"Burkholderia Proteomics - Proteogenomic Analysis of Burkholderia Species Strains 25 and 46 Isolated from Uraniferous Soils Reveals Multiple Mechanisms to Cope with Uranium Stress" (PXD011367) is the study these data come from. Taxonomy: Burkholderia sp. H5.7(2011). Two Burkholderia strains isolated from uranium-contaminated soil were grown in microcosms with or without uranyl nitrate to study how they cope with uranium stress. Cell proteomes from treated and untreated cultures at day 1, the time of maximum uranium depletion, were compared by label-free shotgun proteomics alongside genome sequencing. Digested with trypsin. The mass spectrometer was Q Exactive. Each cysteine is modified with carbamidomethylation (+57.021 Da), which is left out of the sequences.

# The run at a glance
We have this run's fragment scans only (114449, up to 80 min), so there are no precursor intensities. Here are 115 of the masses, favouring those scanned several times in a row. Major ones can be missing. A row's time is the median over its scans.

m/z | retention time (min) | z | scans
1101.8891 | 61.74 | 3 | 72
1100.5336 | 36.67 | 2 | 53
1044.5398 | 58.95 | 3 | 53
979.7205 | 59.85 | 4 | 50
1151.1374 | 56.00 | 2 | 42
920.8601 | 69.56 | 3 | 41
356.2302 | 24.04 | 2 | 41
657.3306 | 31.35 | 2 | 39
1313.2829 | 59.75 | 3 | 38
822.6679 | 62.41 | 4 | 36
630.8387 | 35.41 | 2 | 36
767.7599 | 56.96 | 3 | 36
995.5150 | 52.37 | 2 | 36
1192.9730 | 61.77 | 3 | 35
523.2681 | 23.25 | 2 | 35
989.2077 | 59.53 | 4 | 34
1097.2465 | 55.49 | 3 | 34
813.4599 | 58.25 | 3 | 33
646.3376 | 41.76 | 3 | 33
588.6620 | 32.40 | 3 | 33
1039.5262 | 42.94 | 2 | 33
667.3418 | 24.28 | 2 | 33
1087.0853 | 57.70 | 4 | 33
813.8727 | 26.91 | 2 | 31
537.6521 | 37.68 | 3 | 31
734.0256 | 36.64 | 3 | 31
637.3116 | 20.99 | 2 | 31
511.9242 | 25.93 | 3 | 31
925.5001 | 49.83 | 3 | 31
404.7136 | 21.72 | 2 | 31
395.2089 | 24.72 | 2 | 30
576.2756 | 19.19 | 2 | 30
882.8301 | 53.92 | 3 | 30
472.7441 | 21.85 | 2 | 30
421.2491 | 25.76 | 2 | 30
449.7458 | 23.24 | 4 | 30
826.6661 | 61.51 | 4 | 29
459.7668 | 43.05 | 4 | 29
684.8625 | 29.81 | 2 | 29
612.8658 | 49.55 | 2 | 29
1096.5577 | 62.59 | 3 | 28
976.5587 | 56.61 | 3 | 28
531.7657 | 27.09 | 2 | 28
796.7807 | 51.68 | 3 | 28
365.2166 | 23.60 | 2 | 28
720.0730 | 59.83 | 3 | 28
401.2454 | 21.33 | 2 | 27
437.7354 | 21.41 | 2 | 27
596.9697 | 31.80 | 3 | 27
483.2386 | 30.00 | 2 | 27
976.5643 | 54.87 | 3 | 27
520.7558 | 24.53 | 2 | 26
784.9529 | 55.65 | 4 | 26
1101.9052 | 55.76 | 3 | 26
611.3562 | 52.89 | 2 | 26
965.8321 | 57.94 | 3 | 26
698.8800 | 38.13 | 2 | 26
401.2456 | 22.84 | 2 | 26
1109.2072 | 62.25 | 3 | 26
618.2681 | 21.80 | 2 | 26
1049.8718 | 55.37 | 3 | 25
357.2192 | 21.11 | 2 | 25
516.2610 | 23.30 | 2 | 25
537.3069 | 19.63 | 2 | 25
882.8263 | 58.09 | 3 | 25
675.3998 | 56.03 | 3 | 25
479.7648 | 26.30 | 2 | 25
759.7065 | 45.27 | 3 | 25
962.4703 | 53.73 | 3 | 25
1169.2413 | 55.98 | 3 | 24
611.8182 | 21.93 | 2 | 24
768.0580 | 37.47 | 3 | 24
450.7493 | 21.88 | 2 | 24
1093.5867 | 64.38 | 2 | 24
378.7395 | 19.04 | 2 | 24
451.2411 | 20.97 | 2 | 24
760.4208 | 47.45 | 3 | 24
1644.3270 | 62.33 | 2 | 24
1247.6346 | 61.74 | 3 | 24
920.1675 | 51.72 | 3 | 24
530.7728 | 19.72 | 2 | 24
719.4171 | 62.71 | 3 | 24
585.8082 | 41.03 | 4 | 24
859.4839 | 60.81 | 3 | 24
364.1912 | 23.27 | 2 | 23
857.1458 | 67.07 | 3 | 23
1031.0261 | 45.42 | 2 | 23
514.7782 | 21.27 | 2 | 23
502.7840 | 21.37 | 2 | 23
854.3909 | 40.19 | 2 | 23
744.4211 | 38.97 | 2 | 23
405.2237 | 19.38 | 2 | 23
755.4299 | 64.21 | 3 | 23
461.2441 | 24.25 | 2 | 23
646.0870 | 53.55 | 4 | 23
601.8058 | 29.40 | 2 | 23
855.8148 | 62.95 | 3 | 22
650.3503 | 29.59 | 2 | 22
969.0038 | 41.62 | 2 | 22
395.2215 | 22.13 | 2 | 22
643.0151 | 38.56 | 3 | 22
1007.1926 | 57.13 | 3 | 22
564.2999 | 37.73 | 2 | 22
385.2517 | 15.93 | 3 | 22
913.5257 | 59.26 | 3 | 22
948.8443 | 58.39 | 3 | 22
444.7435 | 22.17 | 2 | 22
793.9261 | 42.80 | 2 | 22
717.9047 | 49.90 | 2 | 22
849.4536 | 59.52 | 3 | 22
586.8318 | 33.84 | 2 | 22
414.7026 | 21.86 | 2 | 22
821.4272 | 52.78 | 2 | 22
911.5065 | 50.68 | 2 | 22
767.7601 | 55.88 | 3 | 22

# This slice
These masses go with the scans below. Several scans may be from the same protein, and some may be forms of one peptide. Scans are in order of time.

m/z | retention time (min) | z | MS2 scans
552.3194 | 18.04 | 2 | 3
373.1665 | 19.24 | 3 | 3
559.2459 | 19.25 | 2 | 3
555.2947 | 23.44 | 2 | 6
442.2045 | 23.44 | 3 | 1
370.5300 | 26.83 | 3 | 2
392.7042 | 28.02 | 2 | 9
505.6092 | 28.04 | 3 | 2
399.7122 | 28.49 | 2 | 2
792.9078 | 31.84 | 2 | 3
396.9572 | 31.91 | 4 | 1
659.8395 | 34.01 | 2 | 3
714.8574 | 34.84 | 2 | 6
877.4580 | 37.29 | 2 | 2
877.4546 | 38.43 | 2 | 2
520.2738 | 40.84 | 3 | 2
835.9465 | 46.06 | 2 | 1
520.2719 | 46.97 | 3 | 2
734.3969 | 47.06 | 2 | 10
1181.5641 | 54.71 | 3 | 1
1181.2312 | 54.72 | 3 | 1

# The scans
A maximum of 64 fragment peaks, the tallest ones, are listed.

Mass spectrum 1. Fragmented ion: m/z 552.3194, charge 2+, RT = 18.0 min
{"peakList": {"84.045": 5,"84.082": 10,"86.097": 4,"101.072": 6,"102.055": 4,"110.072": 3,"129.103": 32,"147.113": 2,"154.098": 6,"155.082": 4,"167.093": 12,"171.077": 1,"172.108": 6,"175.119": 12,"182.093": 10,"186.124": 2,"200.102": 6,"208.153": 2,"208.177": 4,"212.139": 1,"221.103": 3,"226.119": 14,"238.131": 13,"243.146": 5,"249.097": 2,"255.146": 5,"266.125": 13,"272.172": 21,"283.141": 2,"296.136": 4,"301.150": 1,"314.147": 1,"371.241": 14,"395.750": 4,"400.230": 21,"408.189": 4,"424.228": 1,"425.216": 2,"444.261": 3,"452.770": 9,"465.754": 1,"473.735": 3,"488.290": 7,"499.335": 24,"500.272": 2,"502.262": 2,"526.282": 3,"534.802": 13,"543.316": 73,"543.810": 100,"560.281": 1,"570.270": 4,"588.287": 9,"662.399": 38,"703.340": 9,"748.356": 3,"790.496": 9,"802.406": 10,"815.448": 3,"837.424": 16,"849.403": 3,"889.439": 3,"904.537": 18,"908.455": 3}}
Hits:
1. QANKYKVPR (0.99)
Fragment ions:
Imm-Q-NH3 84.05
Imm-K-NH3 84.08
a1 101.07
a2 172.11
y1 175.12
b2-H2O 182.09
b2 200.10
int. NK 243.15
y2-NH3 255.15
y2 272.17
b3-H2O 296.14
b3 314.15
y3 371.24
y6²⁺ 395.75
b4-H2O 424.23
b4-NH3 425.22
y7-NH3²⁺ 444.26
y7²⁺ 452.77
y8²⁺ 488.29
y4 499.34
p-H2O²⁺ 543.32
p-NH3²⁺ 543.81
y5 662.40
y6 790.50
b7-NH3 815.45
y7 904.54

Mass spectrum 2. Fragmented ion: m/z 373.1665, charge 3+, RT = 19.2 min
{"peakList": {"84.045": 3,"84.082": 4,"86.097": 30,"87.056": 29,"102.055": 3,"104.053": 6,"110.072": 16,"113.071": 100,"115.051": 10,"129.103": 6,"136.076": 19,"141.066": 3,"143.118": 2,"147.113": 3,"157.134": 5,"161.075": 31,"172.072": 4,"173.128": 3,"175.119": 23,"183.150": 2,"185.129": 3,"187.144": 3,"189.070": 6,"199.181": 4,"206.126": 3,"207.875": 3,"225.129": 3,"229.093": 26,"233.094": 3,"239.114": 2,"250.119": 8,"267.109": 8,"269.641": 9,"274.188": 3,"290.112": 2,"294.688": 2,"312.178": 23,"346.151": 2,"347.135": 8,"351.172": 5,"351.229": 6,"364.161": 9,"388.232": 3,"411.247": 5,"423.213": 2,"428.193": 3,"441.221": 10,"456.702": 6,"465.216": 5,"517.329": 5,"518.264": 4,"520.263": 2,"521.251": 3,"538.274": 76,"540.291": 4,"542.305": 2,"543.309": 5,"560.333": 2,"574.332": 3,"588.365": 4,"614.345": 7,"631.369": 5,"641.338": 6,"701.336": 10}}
Hits:
1. GMGGNYPEHR (0.99)
Fragment ions:
Imm-E-H2O 84.05
Imm-N 87.06
Imm-E 102.06
Imm-M 104.05
Imm-H 110.07
int. GG 115.05
Imm-Y 136.08
a2 161.08
int. GN 172.07
y1 175.12
b2 189.07
int. GGN 229.09
int. EH-CO 239.11
int. EH 267.11
y4²⁺ 269.64
y2 312.18
int. PEH-H2O 346.15
y5²⁺ 351.17
int. PEH 364.16
y3-H2O 423.21
y7-NH3²⁺ 428.19
y3 441.22
y8-NH3²⁺ 456.70
y8²⁺ 465.22
y4-H2O 520.26
y4-NH3 521.25
y4 538.27
y5 701.34

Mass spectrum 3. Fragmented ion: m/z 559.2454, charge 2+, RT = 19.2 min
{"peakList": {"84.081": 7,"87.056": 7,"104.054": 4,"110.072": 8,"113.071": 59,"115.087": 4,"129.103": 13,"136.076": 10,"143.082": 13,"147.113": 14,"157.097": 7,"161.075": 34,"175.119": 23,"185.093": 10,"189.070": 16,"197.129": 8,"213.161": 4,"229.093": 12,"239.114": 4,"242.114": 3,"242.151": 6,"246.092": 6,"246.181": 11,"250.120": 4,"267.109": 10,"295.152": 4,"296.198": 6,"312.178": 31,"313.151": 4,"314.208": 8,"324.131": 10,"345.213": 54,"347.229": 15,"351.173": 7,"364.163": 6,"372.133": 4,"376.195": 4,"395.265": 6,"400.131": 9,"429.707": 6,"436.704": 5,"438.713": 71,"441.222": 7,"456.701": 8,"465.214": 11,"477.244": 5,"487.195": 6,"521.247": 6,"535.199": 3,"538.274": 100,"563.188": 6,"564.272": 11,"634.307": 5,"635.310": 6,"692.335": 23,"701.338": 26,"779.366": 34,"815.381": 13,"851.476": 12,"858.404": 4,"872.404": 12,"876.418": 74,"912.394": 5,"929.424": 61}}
The same neutral mass as scan 2, at another charge and at about the same time. Recurring here: that scan's b2, y1, y2, y3, y4, y5, y5²⁺ and y8²⁺.
Hits:
1. GMGGNYPEHR (0.99)
Fragment ions:
Imm-N 87.06
Imm-M 104.05
Imm-H 110.07
Imm-Y 136.08
a2 161.08
y1 175.12
b2 189.07
int. GGN 229.09
int. EH-CO 239.11
b3 246.09
int. EH 267.11
y2-NH3 295.15
y2 312.18
y5²⁺ 351.17
int. PEH 364.16
b5-NH3 400.13
y7²⁺ 436.70
y3 441.22
y8-NH3²⁺ 456.70
y8²⁺ 465.21
y4-NH3 521.25
y4 538.27
b6-NH3 563.19
y5 701.34
y6 815.38
y7 872.40
y8-NH3 912.39
y8 929.42

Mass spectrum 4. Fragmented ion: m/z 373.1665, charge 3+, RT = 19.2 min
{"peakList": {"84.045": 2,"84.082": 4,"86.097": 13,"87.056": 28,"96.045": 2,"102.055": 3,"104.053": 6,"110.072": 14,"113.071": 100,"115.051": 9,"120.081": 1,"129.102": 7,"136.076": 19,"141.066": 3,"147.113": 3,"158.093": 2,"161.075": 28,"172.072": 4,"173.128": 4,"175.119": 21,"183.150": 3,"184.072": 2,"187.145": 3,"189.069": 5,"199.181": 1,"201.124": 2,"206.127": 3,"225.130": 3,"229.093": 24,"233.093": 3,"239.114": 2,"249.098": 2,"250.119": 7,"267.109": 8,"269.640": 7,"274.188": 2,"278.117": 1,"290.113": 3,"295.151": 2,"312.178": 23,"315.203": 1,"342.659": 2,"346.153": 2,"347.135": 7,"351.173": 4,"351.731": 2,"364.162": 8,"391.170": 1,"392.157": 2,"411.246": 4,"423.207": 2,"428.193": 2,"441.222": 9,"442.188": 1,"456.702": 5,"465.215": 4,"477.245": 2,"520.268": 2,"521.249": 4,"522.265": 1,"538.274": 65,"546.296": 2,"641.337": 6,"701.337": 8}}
Same precursor as scan 2 and at about the same time. Recurring here: scan 2's y1, y2, y3, y4, y4²⁺, y5, y5²⁺ and y8²⁺.
Hits:
1. GMGGNYPEHR (0.99)
Fragment ions:
Imm-E-H2O 84.05
Imm-N 87.06
Imm-E 102.06
Imm-M 104.05
Imm-H 110.07
int. GG 115.05
Imm-Y 136.08
y1-NH3 158.09
a2 161.08
int. GN 172.07
y1 175.12
b2 189.07
int. GGN 229.09
int. EH-CO 239.11
int. EH-H2O 249.10
int. EH 267.11
y4²⁺ 269.64
y2-NH3 295.15
y2 312.18
y5-NH3²⁺ 342.66
int. PEH-H2O 346.15
y5²⁺ 351.17
int. PEH 364.16
int. GGNY 392.16
y3-H2O 423.21
y7-NH3²⁺ 428.19
y3 441.22
y8-NH3²⁺ 456.70
y8²⁺ 465.22
y4-H2O 520.27
y4-NH3 521.25
y4 538.27
y5 701.34

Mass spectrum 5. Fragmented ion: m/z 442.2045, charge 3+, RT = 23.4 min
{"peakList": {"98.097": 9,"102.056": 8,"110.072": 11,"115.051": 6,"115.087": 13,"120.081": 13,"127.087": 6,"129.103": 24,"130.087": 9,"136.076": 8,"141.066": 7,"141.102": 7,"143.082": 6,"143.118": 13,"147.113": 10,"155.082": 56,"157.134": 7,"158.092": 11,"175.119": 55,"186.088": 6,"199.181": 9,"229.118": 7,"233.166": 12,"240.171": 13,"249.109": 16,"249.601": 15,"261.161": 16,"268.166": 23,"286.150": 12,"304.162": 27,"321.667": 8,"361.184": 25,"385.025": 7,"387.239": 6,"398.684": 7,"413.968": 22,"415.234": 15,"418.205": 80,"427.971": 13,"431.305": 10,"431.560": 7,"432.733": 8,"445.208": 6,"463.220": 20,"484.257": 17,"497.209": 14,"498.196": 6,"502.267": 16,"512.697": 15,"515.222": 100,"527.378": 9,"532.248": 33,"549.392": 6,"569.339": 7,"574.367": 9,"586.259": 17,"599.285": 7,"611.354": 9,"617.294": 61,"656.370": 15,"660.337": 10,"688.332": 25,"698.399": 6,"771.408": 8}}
Hits: none found

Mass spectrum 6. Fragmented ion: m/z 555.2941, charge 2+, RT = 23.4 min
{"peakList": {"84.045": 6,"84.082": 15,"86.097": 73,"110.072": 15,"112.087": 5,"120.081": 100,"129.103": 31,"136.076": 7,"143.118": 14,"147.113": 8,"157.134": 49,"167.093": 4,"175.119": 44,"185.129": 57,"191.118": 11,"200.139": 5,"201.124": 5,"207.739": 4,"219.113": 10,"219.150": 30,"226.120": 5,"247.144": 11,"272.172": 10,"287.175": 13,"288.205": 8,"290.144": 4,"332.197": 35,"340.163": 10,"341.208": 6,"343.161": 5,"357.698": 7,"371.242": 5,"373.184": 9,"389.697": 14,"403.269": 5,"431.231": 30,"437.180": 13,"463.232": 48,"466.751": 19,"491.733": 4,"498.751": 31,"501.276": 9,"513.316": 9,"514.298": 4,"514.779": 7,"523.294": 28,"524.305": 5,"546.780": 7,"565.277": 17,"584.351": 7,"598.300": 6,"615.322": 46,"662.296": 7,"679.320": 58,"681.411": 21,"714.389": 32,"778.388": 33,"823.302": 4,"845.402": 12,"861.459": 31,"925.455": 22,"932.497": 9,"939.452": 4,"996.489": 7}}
Hits:
1. IAFVNKM[Oxidation]DR (0.50)
2. LAFVNKM[Oxidation]DR (0.50)
Fragment ions (first sequence):
Imm-K-NH3 84.08
Imm-L/I 86.10
Imm-R-NH3 112.09
Imm-F 120.08
a2 157.13
y1 175.12
b2 185.13
int. AF-CO 191.12
int. AF 219.11
int. FV-CO 219.15
int. FV 247.14
y2 290.14
b3 332.20
y5²⁺ 340.16
y6-CH4SO²⁺ 357.70
y3-CH4SO 373.18
y6²⁺ 389.70
y7-CH4SO²⁺ 431.23
y3 437.18
y7²⁺ 463.23
y8-CH4SO²⁺ 466.75
y8²⁺ 498.75
y4-CH4SO 501.28
p-CH4SO²⁺ 523.29
p-NH3²⁺ 546.78
y4 565.28
y5-CH4SO 615.32
y5-NH3 662.30
y5 679.32
y6-CH4SO 714.39
y6 778.39
y7-CH4SO 861.46
y7 925.46
y8-CH4SO 932.50
y8 996.49

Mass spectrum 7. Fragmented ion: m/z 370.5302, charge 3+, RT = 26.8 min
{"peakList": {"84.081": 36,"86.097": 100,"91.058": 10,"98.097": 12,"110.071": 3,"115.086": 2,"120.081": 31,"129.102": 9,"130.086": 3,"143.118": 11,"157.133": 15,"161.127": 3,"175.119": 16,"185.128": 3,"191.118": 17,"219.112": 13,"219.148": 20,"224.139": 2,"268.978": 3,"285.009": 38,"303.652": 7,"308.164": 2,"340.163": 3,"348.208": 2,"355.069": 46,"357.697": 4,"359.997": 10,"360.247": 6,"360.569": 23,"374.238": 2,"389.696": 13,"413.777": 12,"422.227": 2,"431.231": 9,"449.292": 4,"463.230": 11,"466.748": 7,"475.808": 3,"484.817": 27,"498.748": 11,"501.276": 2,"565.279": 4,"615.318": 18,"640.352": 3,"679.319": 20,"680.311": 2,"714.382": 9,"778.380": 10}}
Hits:
1. IAFVNKM[Oxidation]DR (0.50)
2. LAFVNKM[Oxidation]DR (0.50)
Fragment ions (first sequence):
Imm-K-NH3 84.08
Imm-L/I 86.10
Imm-F 120.08
a2 157.13
y1 175.12
b2 185.13
y5-CH4SO²⁺ 308.16
y5²⁺ 340.16
y6-CH4SO²⁺ 357.70
y6²⁺ 389.70
y7-CH4SO²⁺ 431.23
y7²⁺ 463.23
y8-CH4SO²⁺ 466.75
y8²⁺ 498.75
y4-CH4SO 501.28
y4 565.28
y5-CH4SO 615.32
y5 679.32
y6 778.38

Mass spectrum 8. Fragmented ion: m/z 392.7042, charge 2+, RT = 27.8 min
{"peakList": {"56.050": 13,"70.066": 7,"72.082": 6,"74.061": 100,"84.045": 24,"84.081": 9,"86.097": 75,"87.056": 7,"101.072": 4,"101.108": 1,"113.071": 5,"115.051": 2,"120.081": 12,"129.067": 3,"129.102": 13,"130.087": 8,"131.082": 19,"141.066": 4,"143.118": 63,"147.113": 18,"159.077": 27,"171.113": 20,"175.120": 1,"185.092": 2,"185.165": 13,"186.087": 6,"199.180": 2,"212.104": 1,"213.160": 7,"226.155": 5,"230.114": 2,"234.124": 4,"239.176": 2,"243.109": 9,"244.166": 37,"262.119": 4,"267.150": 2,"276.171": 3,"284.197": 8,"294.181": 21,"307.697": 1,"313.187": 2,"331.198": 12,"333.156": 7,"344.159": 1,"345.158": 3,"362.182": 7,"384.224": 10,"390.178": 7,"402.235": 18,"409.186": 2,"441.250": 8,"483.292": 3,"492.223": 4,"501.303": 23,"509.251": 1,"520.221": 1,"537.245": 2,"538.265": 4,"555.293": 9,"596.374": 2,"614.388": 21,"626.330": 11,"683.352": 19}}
Hits:
1. TGANFFK (0.99)
Fragment ions:
a1 74.06
Imm-K-NH3 84.08
Imm-N 87.06
Imm-K 101.11
Imm-F 120.08
y1-H2O 129.10
y1-NH3 130.09
a2 131.08
b2-H2O 141.07
y1 147.11
b2 159.08
b3-H2O 212.10
b3 230.11
int. GAN 243.11
y2-H2O 276.17
y2 294.18
int. ANF 333.16
b4 344.16
int. GANF 390.18
int. NFF 409.19
y3 441.25
y4-NH3 538.27
y4 555.29
y5 626.33
y6 683.35

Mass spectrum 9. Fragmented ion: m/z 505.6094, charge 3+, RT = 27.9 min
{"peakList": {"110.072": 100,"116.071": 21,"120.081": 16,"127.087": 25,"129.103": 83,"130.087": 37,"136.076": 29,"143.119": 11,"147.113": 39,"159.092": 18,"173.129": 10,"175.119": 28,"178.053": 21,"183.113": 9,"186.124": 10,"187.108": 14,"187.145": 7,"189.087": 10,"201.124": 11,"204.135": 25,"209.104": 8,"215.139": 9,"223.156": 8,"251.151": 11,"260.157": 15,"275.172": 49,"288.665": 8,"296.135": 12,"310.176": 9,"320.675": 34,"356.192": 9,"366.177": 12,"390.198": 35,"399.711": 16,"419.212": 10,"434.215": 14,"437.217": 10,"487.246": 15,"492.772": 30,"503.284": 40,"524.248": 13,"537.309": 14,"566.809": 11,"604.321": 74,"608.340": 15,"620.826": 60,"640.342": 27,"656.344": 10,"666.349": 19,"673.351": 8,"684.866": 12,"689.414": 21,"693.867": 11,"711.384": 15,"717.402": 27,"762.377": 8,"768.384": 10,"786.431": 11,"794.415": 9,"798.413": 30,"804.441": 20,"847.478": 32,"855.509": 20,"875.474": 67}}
Hits:
1. YRNIGISAHIDAGK (0.99)
Fragment ions:
Imm-H 110.07
y1-H2O 129.10
y1-NH3 130.09
Imm-Y 136.08
y1 147.11
int. IS-CO 173.13
int. IS-H2O 183.11
y2-H2O 186.12
y2-NH3 187.11
int. IS 201.12
y2 204.14
int. AH 209.10
int. HI-CO 223.16
int. HI 251.15
y3 275.17
int. SAH 296.14
y6²⁺ 320.68
y7²⁺ 356.19
int. HID 366.18
y4 390.20
y8²⁺ 399.71
b3 434.22
int. AHID 437.22
y5 503.28
b5 604.32
b11²⁺ 620.83
y6 640.34
b12²⁺ 656.34
a6 689.41
y7 711.38
b6 717.40
b7-H2O 786.43
y8 798.41
b7 804.44
a8 847.48
b8 875.47

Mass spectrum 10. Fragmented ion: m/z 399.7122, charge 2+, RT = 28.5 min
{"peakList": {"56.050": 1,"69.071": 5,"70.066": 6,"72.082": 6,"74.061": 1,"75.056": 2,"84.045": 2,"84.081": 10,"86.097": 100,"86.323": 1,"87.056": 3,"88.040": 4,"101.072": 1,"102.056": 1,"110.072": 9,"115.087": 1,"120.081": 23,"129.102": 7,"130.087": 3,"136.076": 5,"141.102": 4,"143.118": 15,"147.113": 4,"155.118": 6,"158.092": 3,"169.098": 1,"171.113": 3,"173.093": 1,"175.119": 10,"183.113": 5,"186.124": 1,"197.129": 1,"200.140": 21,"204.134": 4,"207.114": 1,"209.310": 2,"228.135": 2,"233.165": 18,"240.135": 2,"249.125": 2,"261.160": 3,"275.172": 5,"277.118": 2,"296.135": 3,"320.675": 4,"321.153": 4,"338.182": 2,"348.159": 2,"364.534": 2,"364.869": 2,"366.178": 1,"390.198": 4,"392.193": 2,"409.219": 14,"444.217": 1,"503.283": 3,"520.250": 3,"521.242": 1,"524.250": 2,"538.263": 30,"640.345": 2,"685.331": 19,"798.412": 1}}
Against scan 9, the neutral mass is about 716.40 Da lighter. Shared peaks include scan 9's y1, y2, y3, y4, y5, y6 and y6²⁺.
Hits:
1. SAHIDAGK (0.90)
Fragment ions:
Imm-K-NH3 84.08
Imm-L/I 86.10
Imm-D 88.04
Imm-H 110.07
y1-H2O 129.10
y1-NH3 130.09
y1 147.11
y2-H2O 186.12
y2 204.13
y3 275.17
b3 296.14
y6²⁺ 320.68
int. HID 366.18
y4 390.20
b4 409.22
y5 503.28
b5 524.25
y6 640.35
p 798.41

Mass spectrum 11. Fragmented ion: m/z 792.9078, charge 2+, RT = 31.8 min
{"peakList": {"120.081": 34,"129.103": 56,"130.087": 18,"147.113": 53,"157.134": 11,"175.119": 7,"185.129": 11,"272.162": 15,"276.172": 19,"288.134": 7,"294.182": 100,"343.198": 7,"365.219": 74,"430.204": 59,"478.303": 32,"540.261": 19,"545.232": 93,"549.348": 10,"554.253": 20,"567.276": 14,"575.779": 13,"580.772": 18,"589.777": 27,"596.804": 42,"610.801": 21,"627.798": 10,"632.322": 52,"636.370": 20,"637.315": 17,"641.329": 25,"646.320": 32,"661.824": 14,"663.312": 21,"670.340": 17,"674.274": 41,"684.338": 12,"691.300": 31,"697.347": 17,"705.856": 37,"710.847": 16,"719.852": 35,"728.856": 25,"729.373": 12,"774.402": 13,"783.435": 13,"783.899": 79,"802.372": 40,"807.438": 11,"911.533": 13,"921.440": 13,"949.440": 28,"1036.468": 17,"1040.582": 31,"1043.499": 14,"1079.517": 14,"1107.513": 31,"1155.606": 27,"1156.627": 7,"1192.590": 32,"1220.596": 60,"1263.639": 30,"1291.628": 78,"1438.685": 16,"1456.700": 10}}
Hits:
1. RASDDEKFSALAFK (0.99)
Fragment ions:
Imm-F 120.08
y1-H2O 129.10
y1-NH3 130.09
y1 147.11
int. AL-CO 157.13
int. AL 185.13
int. SAL 272.16
y2-H2O 276.17
y2 294.18
int. SALA 343.20
y3 365.22
b4 430.20
y4 478.30
b5 545.23
y5 549.35
b10²⁺ 554.25
b11²⁺ 610.80
y6 636.37
b12-H2O²⁺ 637.32
b12²⁺ 646.32
y12-H2O²⁺ 670.34
b6 674.27
y13-H2O²⁺ 705.86
b13-H2O²⁺ 710.85
b13²⁺ 719.85
y7 783.44
p-H2O²⁺ 783.90
b7 802.37
y8 911.53
a8 921.44
b8 949.44
b9 1036.47
y9 1040.58
a10 1079.52
b10 1107.51
y10 1155.61
a11 1192.59
b11 1220.60
a12 1263.64
b12 1291.63
b13 1438.69

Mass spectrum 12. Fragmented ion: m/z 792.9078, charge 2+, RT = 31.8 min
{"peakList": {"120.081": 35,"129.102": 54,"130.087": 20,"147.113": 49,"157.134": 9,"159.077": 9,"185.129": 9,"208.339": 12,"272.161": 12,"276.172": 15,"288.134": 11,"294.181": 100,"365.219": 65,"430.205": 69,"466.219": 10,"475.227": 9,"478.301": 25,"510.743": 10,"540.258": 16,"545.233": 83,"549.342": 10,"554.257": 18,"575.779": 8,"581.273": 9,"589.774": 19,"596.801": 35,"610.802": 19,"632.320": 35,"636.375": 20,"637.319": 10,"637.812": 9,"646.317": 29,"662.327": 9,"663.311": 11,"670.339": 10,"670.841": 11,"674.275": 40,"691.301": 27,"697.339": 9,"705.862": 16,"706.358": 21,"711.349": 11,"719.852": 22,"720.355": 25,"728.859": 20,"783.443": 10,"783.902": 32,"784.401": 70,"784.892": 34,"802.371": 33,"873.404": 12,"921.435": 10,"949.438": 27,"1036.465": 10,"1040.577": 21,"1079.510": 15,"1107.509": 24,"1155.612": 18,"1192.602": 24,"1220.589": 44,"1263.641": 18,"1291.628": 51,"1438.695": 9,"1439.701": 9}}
Same precursor as scan 11 and at about the same time. Recurring here: that scan's y2, y3, y4, y5, y6, y7, y9 and y10.
Hits:
1. RASDDEKFSALAFK (0.99)
Fragment ions:
Imm-F 120.08
y1-H2O 129.10
y1-NH3 130.09
y1 147.11
int. AL-CO 157.13
int. AS 159.08
int. AL 185.13
int. SAL 272.16
y2-H2O 276.17
y2 294.18
y3 365.22
b4 430.21
b8-H2O²⁺ 466.22
b8²⁺ 475.23
y4 478.30
b5 545.23
y5 549.34
b10²⁺ 554.26
b11²⁺ 610.80
y6 636.38
b12-H2O²⁺ 637.32
b12-NH3²⁺ 637.81
b12²⁺ 646.32
b6 674.28
b13²⁺ 719.85
b13²⁺ iso1 720.36
y7 783.44
p-H2O²⁺ 783.90
b7 802.37
b8 949.44
b9 1036.47
y9 1040.58
a10 1079.51
b10 1107.51
y10 1155.61
a11 1192.60
b11 1220.59
a12 1263.64
b12 1291.63
b13 1438.70
b13 iso1 1439.70

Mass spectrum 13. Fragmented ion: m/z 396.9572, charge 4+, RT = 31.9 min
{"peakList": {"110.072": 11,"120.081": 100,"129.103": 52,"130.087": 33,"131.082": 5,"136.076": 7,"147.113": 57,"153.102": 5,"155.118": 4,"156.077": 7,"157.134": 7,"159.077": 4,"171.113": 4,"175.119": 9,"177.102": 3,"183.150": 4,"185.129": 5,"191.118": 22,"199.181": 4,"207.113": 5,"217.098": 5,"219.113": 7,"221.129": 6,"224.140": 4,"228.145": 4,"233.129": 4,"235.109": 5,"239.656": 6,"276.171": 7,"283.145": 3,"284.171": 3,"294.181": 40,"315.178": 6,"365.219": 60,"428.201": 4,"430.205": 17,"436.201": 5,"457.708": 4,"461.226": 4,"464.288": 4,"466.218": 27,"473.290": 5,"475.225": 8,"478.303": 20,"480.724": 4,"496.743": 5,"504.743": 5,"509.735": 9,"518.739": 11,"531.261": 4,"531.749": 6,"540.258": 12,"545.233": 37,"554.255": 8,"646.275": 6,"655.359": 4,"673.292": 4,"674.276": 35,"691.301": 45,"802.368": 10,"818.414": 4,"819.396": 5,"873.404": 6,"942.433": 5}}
The same neutral mass as scan 11, in a different charge state and at about the same time. The peaks in common include that scan's b5, b6, b7, b10²⁺, y1, y2, y3 and y4.
Hits:
1. RASDDEKFSALAFK (0.99)
Fragment ions:
Imm-F 120.08
y1-H2O 129.10
y1-NH3 130.09
int. AS-CO 131.08
y1 147.11
int. AL-CO 157.13
int. AS 159.08
int. AL 185.13
int. AF-CO 191.12
int. FS-CO 207.11
int. FS-H2O 217.10
int. AF 219.11
b2 228.15
int. FS 235.11
y4²⁺ 239.66
y2-H2O 276.17
y2 294.18
b3 315.18
y3 365.22
b4 430.21
b8-H2O²⁺ 466.22
b8²⁺ 475.23
y4 478.30
b9-H2O²⁺ 509.74
b9²⁺ 518.74
b5 545.23
b10²⁺ 554.26
a6 646.28
b6 674.28
b7 802.37

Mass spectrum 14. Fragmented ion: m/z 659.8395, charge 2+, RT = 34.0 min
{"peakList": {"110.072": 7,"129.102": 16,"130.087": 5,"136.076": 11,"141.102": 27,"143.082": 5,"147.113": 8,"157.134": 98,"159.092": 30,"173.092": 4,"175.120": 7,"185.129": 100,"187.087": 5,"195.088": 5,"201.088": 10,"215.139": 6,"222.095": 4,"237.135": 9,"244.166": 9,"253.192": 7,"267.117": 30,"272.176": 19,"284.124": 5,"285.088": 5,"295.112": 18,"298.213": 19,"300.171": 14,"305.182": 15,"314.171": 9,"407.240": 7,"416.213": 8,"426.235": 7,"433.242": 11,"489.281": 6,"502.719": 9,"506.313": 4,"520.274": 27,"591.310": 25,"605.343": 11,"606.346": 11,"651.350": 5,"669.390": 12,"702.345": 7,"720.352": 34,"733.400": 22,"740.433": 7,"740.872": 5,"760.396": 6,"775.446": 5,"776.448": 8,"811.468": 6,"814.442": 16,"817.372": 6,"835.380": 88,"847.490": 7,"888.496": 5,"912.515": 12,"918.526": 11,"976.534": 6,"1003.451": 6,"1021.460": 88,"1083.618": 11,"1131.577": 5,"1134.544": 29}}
Hits:
1. AIIWDEASQGTK (0.99)
Fragment ions:
y1-H2O 129.10
y1-NH3 130.09
y1 147.11
a2 157.13
Imm-W 159.09
int. EA-CO 173.09
b2 185.13
int. EA 201.09
int. IW-CO 272.18
b3 298.21
int. IW 300.17
y3 305.18
y4-NH3 416.21
y4 433.24
y9-NH3²⁺ 502.72
y5 520.27
y6 591.31
y7-H2O 702.35
y7 720.35
y8-H2O 817.37
y8 835.38
y9-H2O 1003.45
y9 1021.46
y10 1134.54
Looks chimeric with: MYITAAPTGAVPK, charge 2, m/z 660.36; its peaks: y2 244.17, b2 295.11, y7 669.39, y8 740.43, y9 811.47, y10 912.52

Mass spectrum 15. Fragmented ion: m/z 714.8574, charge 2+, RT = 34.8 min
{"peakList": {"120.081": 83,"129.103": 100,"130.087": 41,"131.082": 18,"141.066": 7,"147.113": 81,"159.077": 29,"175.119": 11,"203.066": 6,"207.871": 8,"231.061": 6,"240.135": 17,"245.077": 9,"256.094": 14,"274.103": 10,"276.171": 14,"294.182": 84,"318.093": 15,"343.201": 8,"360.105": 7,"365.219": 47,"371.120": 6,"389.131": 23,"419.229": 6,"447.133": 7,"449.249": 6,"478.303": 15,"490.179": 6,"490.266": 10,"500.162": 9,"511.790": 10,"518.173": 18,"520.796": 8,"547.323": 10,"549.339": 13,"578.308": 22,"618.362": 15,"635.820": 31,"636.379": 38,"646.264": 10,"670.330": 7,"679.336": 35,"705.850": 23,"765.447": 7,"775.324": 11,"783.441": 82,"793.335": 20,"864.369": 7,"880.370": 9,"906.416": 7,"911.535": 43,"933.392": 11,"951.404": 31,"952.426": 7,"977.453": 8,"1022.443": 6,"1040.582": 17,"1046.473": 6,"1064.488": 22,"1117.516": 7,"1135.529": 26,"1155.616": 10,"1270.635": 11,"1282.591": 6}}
Compared with scan 13, the neutral mass is about 156.10 Da lighter. Recurring here: scan 13's y1, y2, y3 and y4. Moved by the same mass: that scan's b3 to 159.08 (b2 here), b4 to 274.10 (b3 here), b5 to 389.13 (b4 here), b6 to 518.17 (b5 here), b7 to 646.26 (b6 here).
Hits:
1. ASDDEKFSALAFK (0.99)
Fragment ions:
Imm-F 120.08
y1-H2O 129.10
y1-NH3 130.09
a2 131.08
b2-H2O 141.07
y1 147.11
b2 159.08
int. SD 203.07
int. DD 231.06
int. DE 245.08
b3-H2O 256.09
b3 274.10
y2-H2O 276.17
y2 294.18
int. SDD 318.09
int. SALA 343.20
int. DDE 360.11
y3 365.22
b4-H2O 371.12
b4 389.13
int. FSAL 419.23
int. SDDE 447.13
y4 478.30
a5 490.18
b5-H2O 500.16
y9-H2O²⁺ 511.79
b5 518.17
y9²⁺ 520.80
y5 549.34
y10²⁺ 578.31
y6-H2O 618.36
y11²⁺ 635.82
y6 636.38
b6 646.26
y12-H2O²⁺ 670.33
y12²⁺ 679.34
p-H2O²⁺ 705.85
b7-H2O 775.32
y7 783.44
b7 793.34
b8 880.37
y8 911.54
b9-H2O 933.39
b9 951.40
y9 1040.58
b10-H2O 1046.47
b10 1064.49
b11-H2O 1117.52
b11 1135.53
y10 1155.62
y11 1270.64
b12 1282.59

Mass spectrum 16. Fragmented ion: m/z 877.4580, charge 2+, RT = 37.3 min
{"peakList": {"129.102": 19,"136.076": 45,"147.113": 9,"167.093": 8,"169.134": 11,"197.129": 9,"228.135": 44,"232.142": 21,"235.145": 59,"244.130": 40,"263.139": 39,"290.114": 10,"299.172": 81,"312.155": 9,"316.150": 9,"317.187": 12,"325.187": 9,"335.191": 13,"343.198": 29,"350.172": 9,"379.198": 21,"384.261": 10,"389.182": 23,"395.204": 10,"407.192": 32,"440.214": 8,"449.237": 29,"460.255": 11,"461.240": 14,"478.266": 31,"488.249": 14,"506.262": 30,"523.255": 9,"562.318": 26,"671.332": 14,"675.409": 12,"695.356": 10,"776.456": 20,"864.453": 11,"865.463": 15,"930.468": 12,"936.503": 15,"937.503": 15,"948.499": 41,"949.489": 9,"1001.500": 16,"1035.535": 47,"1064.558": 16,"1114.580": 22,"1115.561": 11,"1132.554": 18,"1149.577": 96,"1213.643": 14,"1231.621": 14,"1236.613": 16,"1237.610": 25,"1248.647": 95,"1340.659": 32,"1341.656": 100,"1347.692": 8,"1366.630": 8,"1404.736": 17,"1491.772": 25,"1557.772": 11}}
Hits:
1. VYSGVVNSGDTLLNSTK (0.99)
Fragment ions:
y1-H2O 129.10
Imm-Y 136.08
y1 147.11
int. LN 228.14
a2 235.15
int. SGV 244.13
b2 263.14
y3-H2O 317.19
y3 335.19
int. SGVV 343.20
b3 350.17
a4 379.20
b4-H2O 389.18
b4 407.19
y4 449.24
a5 478.27
b5-H2O 488.25
b5 506.26
y5 562.32
y6 675.41
y7 776.46
y9 948.50
y10 1035.54
y11-NH3 1132.55
y11 1149.58
y12-NH3 1231.62
y12 1248.65
y14 1404.74
y15 1491.77

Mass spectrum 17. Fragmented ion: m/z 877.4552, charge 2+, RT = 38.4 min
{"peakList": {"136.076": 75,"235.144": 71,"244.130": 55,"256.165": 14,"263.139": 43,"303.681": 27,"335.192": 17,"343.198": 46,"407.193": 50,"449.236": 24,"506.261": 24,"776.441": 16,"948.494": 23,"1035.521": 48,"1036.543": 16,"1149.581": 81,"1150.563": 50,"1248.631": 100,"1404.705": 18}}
Same precursor as scan 16. Shared peaks include scan 16's b5, y3, y4, y7, y9, y10, y11 and y12.
Hits:
1. VYSGVVNSGDTLLNSTK (0.99)
Fragment ions:
Imm-Y 136.08
a2 235.14
int. SGV 244.13
int. GVV 256.17
b2 263.14
y3 335.19
int. SGVV 343.20
b4 407.19
y4 449.24
b5 506.26
y7 776.44
y9 948.49
y10 1035.52
y11 1149.58
y12 1248.63

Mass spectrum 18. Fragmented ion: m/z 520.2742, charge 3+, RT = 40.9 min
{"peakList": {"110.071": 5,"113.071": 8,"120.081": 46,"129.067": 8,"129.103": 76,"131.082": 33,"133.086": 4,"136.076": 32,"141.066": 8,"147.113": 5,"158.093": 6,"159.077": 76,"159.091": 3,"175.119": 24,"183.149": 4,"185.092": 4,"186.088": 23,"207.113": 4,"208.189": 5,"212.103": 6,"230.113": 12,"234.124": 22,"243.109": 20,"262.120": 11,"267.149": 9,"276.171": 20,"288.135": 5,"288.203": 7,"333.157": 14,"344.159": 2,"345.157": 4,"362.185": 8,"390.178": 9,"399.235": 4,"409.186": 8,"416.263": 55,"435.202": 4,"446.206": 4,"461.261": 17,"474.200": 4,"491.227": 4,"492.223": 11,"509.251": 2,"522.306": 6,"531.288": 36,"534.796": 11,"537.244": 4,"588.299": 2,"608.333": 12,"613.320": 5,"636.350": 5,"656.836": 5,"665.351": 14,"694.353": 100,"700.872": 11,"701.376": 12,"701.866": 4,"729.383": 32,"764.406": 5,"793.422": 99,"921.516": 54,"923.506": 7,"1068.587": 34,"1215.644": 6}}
Compared with scan 8, the neutral mass is about 774.41 Da heavier. Shared peaks include scan 8's b2, b3 and b4. Moved by the same mass: that scan's y1 to 921.52 (y7 here), y2 to 1068.59 (y8 here), y3 to 1215.64 (y9 here).
Hits:
1. TGANFFKVYDQLR (0.99)
Fragment ions:
Imm-F 120.08
int. GA 129.07
a2 131.08
Imm-Y 136.08
b2-H2O 141.07
y1-NH3 158.09
b2 159.08
y1 175.12
int. AN 186.09
b3-H2O 212.10
b3 230.11
int. NF-CO 234.12
int. GAN 243.11
int. NF 262.12
int. FK 276.17
y2 288.20
int. ANF 333.16
b4 344.16
int. GANF 390.18
y3-NH3 399.24
int. NFF 409.19
y3 416.26
y7²⁺ 461.26
b5-NH3 474.20
b5 491.23
int. FFKV 522.31
y4 531.29
y8²⁺ 534.80
y9²⁺ 608.33
y10-NH3²⁺ 656.84
y10²⁺ 665.35
y5 694.35
y11²⁺ 700.87
y11²⁺ iso1 701.38
y12²⁺ 729.38
y6 793.42
y7 921.52
y8 1068.59
y9 1215.64

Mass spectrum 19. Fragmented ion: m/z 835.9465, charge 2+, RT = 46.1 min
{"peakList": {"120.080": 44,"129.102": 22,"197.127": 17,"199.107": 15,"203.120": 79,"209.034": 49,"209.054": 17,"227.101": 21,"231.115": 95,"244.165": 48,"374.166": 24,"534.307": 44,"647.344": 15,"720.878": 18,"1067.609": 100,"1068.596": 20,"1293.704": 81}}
Hits:
1. MVFPEPVISQAVEPK (0.90)
Fragment ions:
Imm-F 120.08
y1-H2O 129.10
int. PV 197.13
int. PE-CO 199.11
a2 203.12
int. PE 227.10
b2 231.12
y2 244.17
y10²⁺ 534.31
y12²⁺ 647.34
y13²⁺ 720.88
y10 1067.61
y12 1293.70

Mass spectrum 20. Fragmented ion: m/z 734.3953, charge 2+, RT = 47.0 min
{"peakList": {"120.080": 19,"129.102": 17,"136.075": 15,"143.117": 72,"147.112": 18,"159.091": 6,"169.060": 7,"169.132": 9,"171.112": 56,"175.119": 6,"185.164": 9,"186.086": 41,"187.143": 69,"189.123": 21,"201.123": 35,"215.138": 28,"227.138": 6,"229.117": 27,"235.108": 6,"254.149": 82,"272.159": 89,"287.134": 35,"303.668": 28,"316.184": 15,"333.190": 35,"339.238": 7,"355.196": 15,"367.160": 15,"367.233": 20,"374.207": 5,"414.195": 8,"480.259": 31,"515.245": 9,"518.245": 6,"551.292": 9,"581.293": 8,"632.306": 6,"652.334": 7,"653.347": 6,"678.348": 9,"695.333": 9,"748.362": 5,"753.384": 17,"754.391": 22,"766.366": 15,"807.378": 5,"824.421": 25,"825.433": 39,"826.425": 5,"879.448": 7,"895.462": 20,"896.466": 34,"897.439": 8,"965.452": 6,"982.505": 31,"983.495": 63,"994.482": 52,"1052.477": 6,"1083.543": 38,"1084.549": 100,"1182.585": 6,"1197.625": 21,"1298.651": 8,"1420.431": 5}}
Hits:
1. GITITSAATTAFWK (0.99)
Fragment ions:
Imm-F 120.08
y1-H2O 129.10
a2 143.12
y1 147.11
Imm-W 159.09
b2 171.11
b3-H2O 254.15
b3 272.16
int. TIT 316.18
y2 333.19
b4-H2O 367.23
y3 480.26
y4 551.29
y5 652.33
y6 753.38
y7 824.42
y8 895.46
y9 982.51
y10 1083.54

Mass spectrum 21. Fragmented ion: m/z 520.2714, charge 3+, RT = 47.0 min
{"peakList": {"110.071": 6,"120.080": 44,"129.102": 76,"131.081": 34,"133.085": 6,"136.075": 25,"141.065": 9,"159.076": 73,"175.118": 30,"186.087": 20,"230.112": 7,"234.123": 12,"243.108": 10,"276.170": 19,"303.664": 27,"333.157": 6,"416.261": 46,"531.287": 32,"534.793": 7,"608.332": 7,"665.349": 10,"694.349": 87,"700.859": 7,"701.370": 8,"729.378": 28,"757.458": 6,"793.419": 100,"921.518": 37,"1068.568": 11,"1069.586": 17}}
The same precursor as scan 18, but 6 min later. Shared peaks include scan 18's y4, y5, y6, y7, y8²⁺, y9²⁺, y10²⁺ and y12²⁺.
Hits:
1. TGANFFKVYDQLR (0.99)
Fragment ions:
Imm-F 120.08
a2 131.08
Imm-Y 136.08
b2-H2O 141.07
b2 159.08
y1 175.12
int. AN 186.09
b3 230.11
int. GAN 243.11
int. FK 276.17
int. ANF 333.16
y3 416.26
y4 531.29
y8²⁺ 534.79
y9²⁺ 608.33
y10²⁺ 665.35
y5 694.35
y12²⁺ 729.38
y6 793.42
y7 921.52

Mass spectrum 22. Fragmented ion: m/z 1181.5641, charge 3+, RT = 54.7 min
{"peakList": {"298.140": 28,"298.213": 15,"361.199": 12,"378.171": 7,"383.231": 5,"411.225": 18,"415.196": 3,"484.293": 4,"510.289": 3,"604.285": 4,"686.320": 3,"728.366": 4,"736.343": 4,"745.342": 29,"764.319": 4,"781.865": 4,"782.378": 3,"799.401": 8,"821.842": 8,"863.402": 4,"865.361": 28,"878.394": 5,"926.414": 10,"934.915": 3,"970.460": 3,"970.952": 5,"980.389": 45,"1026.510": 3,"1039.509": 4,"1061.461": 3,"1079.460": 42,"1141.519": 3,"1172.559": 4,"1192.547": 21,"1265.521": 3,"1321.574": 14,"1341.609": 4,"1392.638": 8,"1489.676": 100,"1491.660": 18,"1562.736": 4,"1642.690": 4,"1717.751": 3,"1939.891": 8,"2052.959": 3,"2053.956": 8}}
Hits:
1. AIIWDEASQGTKFDYVDIPAELAETCKEWR selected as M+1 (0.90)
Fragment ions:
b3 298.21
y2 361.20
b4 484.29
b6 728.37
y12-H2O²⁺ 736.34
b14²⁺ 781.87
b7 799.40
b15²⁺ 863.40
b17²⁺ 970.46
b11 1172.56
y11 1392.64
b14 1562.74
b17 1939.89
b18 2052.96
b18 iso1 2053.96

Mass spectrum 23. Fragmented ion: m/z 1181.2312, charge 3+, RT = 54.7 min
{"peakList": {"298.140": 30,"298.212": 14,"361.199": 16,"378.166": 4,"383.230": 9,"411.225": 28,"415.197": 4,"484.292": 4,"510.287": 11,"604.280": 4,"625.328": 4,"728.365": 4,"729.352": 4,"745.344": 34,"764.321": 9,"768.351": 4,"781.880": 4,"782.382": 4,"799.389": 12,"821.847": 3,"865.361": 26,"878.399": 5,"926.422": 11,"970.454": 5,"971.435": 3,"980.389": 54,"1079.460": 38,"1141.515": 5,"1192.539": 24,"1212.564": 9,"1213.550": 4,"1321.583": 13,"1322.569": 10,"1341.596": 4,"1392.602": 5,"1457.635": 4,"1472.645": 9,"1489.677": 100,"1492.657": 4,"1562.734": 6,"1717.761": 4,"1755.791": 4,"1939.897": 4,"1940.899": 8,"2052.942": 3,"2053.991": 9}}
Hits:
1. AIIWDEASQGTKFDYVDIPAELAETCKEWR (0.60)
2. another sequence or form (0.40)
Fragment ions:
b3 298.21
y2 361.20
b4 484.29
b6 728.37
b14²⁺ 781.88
b14²⁺ iso1 782.38
b7 799.39
b17²⁺ 970.45
b14 1562.73
b17 1939.90
b17 iso1 1940.90

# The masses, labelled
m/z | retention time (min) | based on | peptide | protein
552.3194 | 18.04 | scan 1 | QANKYKVPR | fusA
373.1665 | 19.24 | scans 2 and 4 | GMGGNYPEHR | fusA
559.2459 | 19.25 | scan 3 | GMGGNYPEHR | fusA
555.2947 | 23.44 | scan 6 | IAFVNKM[Oxidation]DR (I or L uncertain) | fusA
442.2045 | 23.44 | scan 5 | unknown | -
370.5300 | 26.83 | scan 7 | IAFVNKM[Oxidation]DR (I or L uncertain) | fusA
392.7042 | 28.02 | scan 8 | TGANFFK | fusA
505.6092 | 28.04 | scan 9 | YRNIGISAHIDAGK | fusA
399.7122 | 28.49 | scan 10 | SAHIDAGK | fusA
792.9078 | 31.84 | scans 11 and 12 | RASDDEKFSALAFK | a variant or close relative of fusA
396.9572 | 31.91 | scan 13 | RASDDEKFSALAFK | a variant or close relative of fusA
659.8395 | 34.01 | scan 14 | AIIWDEASQGTK | a variant or close relative of fusA
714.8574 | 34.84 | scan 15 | ASDDEKFSALAFK | a variant or close relative of fusA
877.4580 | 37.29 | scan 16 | VYSGVVNSGDTLLNSTK | a variant or close relative of fusA
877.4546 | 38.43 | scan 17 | VYSGVVNSGDTLLNSTK | a variant or close relative of fusA
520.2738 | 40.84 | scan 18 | TGANFFKVYDQLR | fusA
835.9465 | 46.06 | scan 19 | MVFPEPVISQAVEPK | a variant or close relative of fusA
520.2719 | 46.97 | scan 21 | TGANFFKVYDQLR | fusA
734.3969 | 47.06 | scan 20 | GITITSAATTAFWK | fusA
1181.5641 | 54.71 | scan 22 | AIIWDEASQGTKFDYVDIPAELAETCKEWR selected as M+1 | a variant or close relative of fusA
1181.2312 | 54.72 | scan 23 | AIIWDEASQGTKFDYVDIPAELAETCKEWR (uncertain) | a variant or close relative of fusA, if the peptide is right

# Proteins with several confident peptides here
- Scans 1, 2, 3, 4, 6, 7, 8, 9, 10, 11, 12, 13, 14, 15, 16, 17, 18, 19, 20, 21 and 22: 14 peptides of Elongation factor G (fusA, A0A0J5VT33, Burkholderia cepacia) or of its close relatives. Scan 23 may belong here too.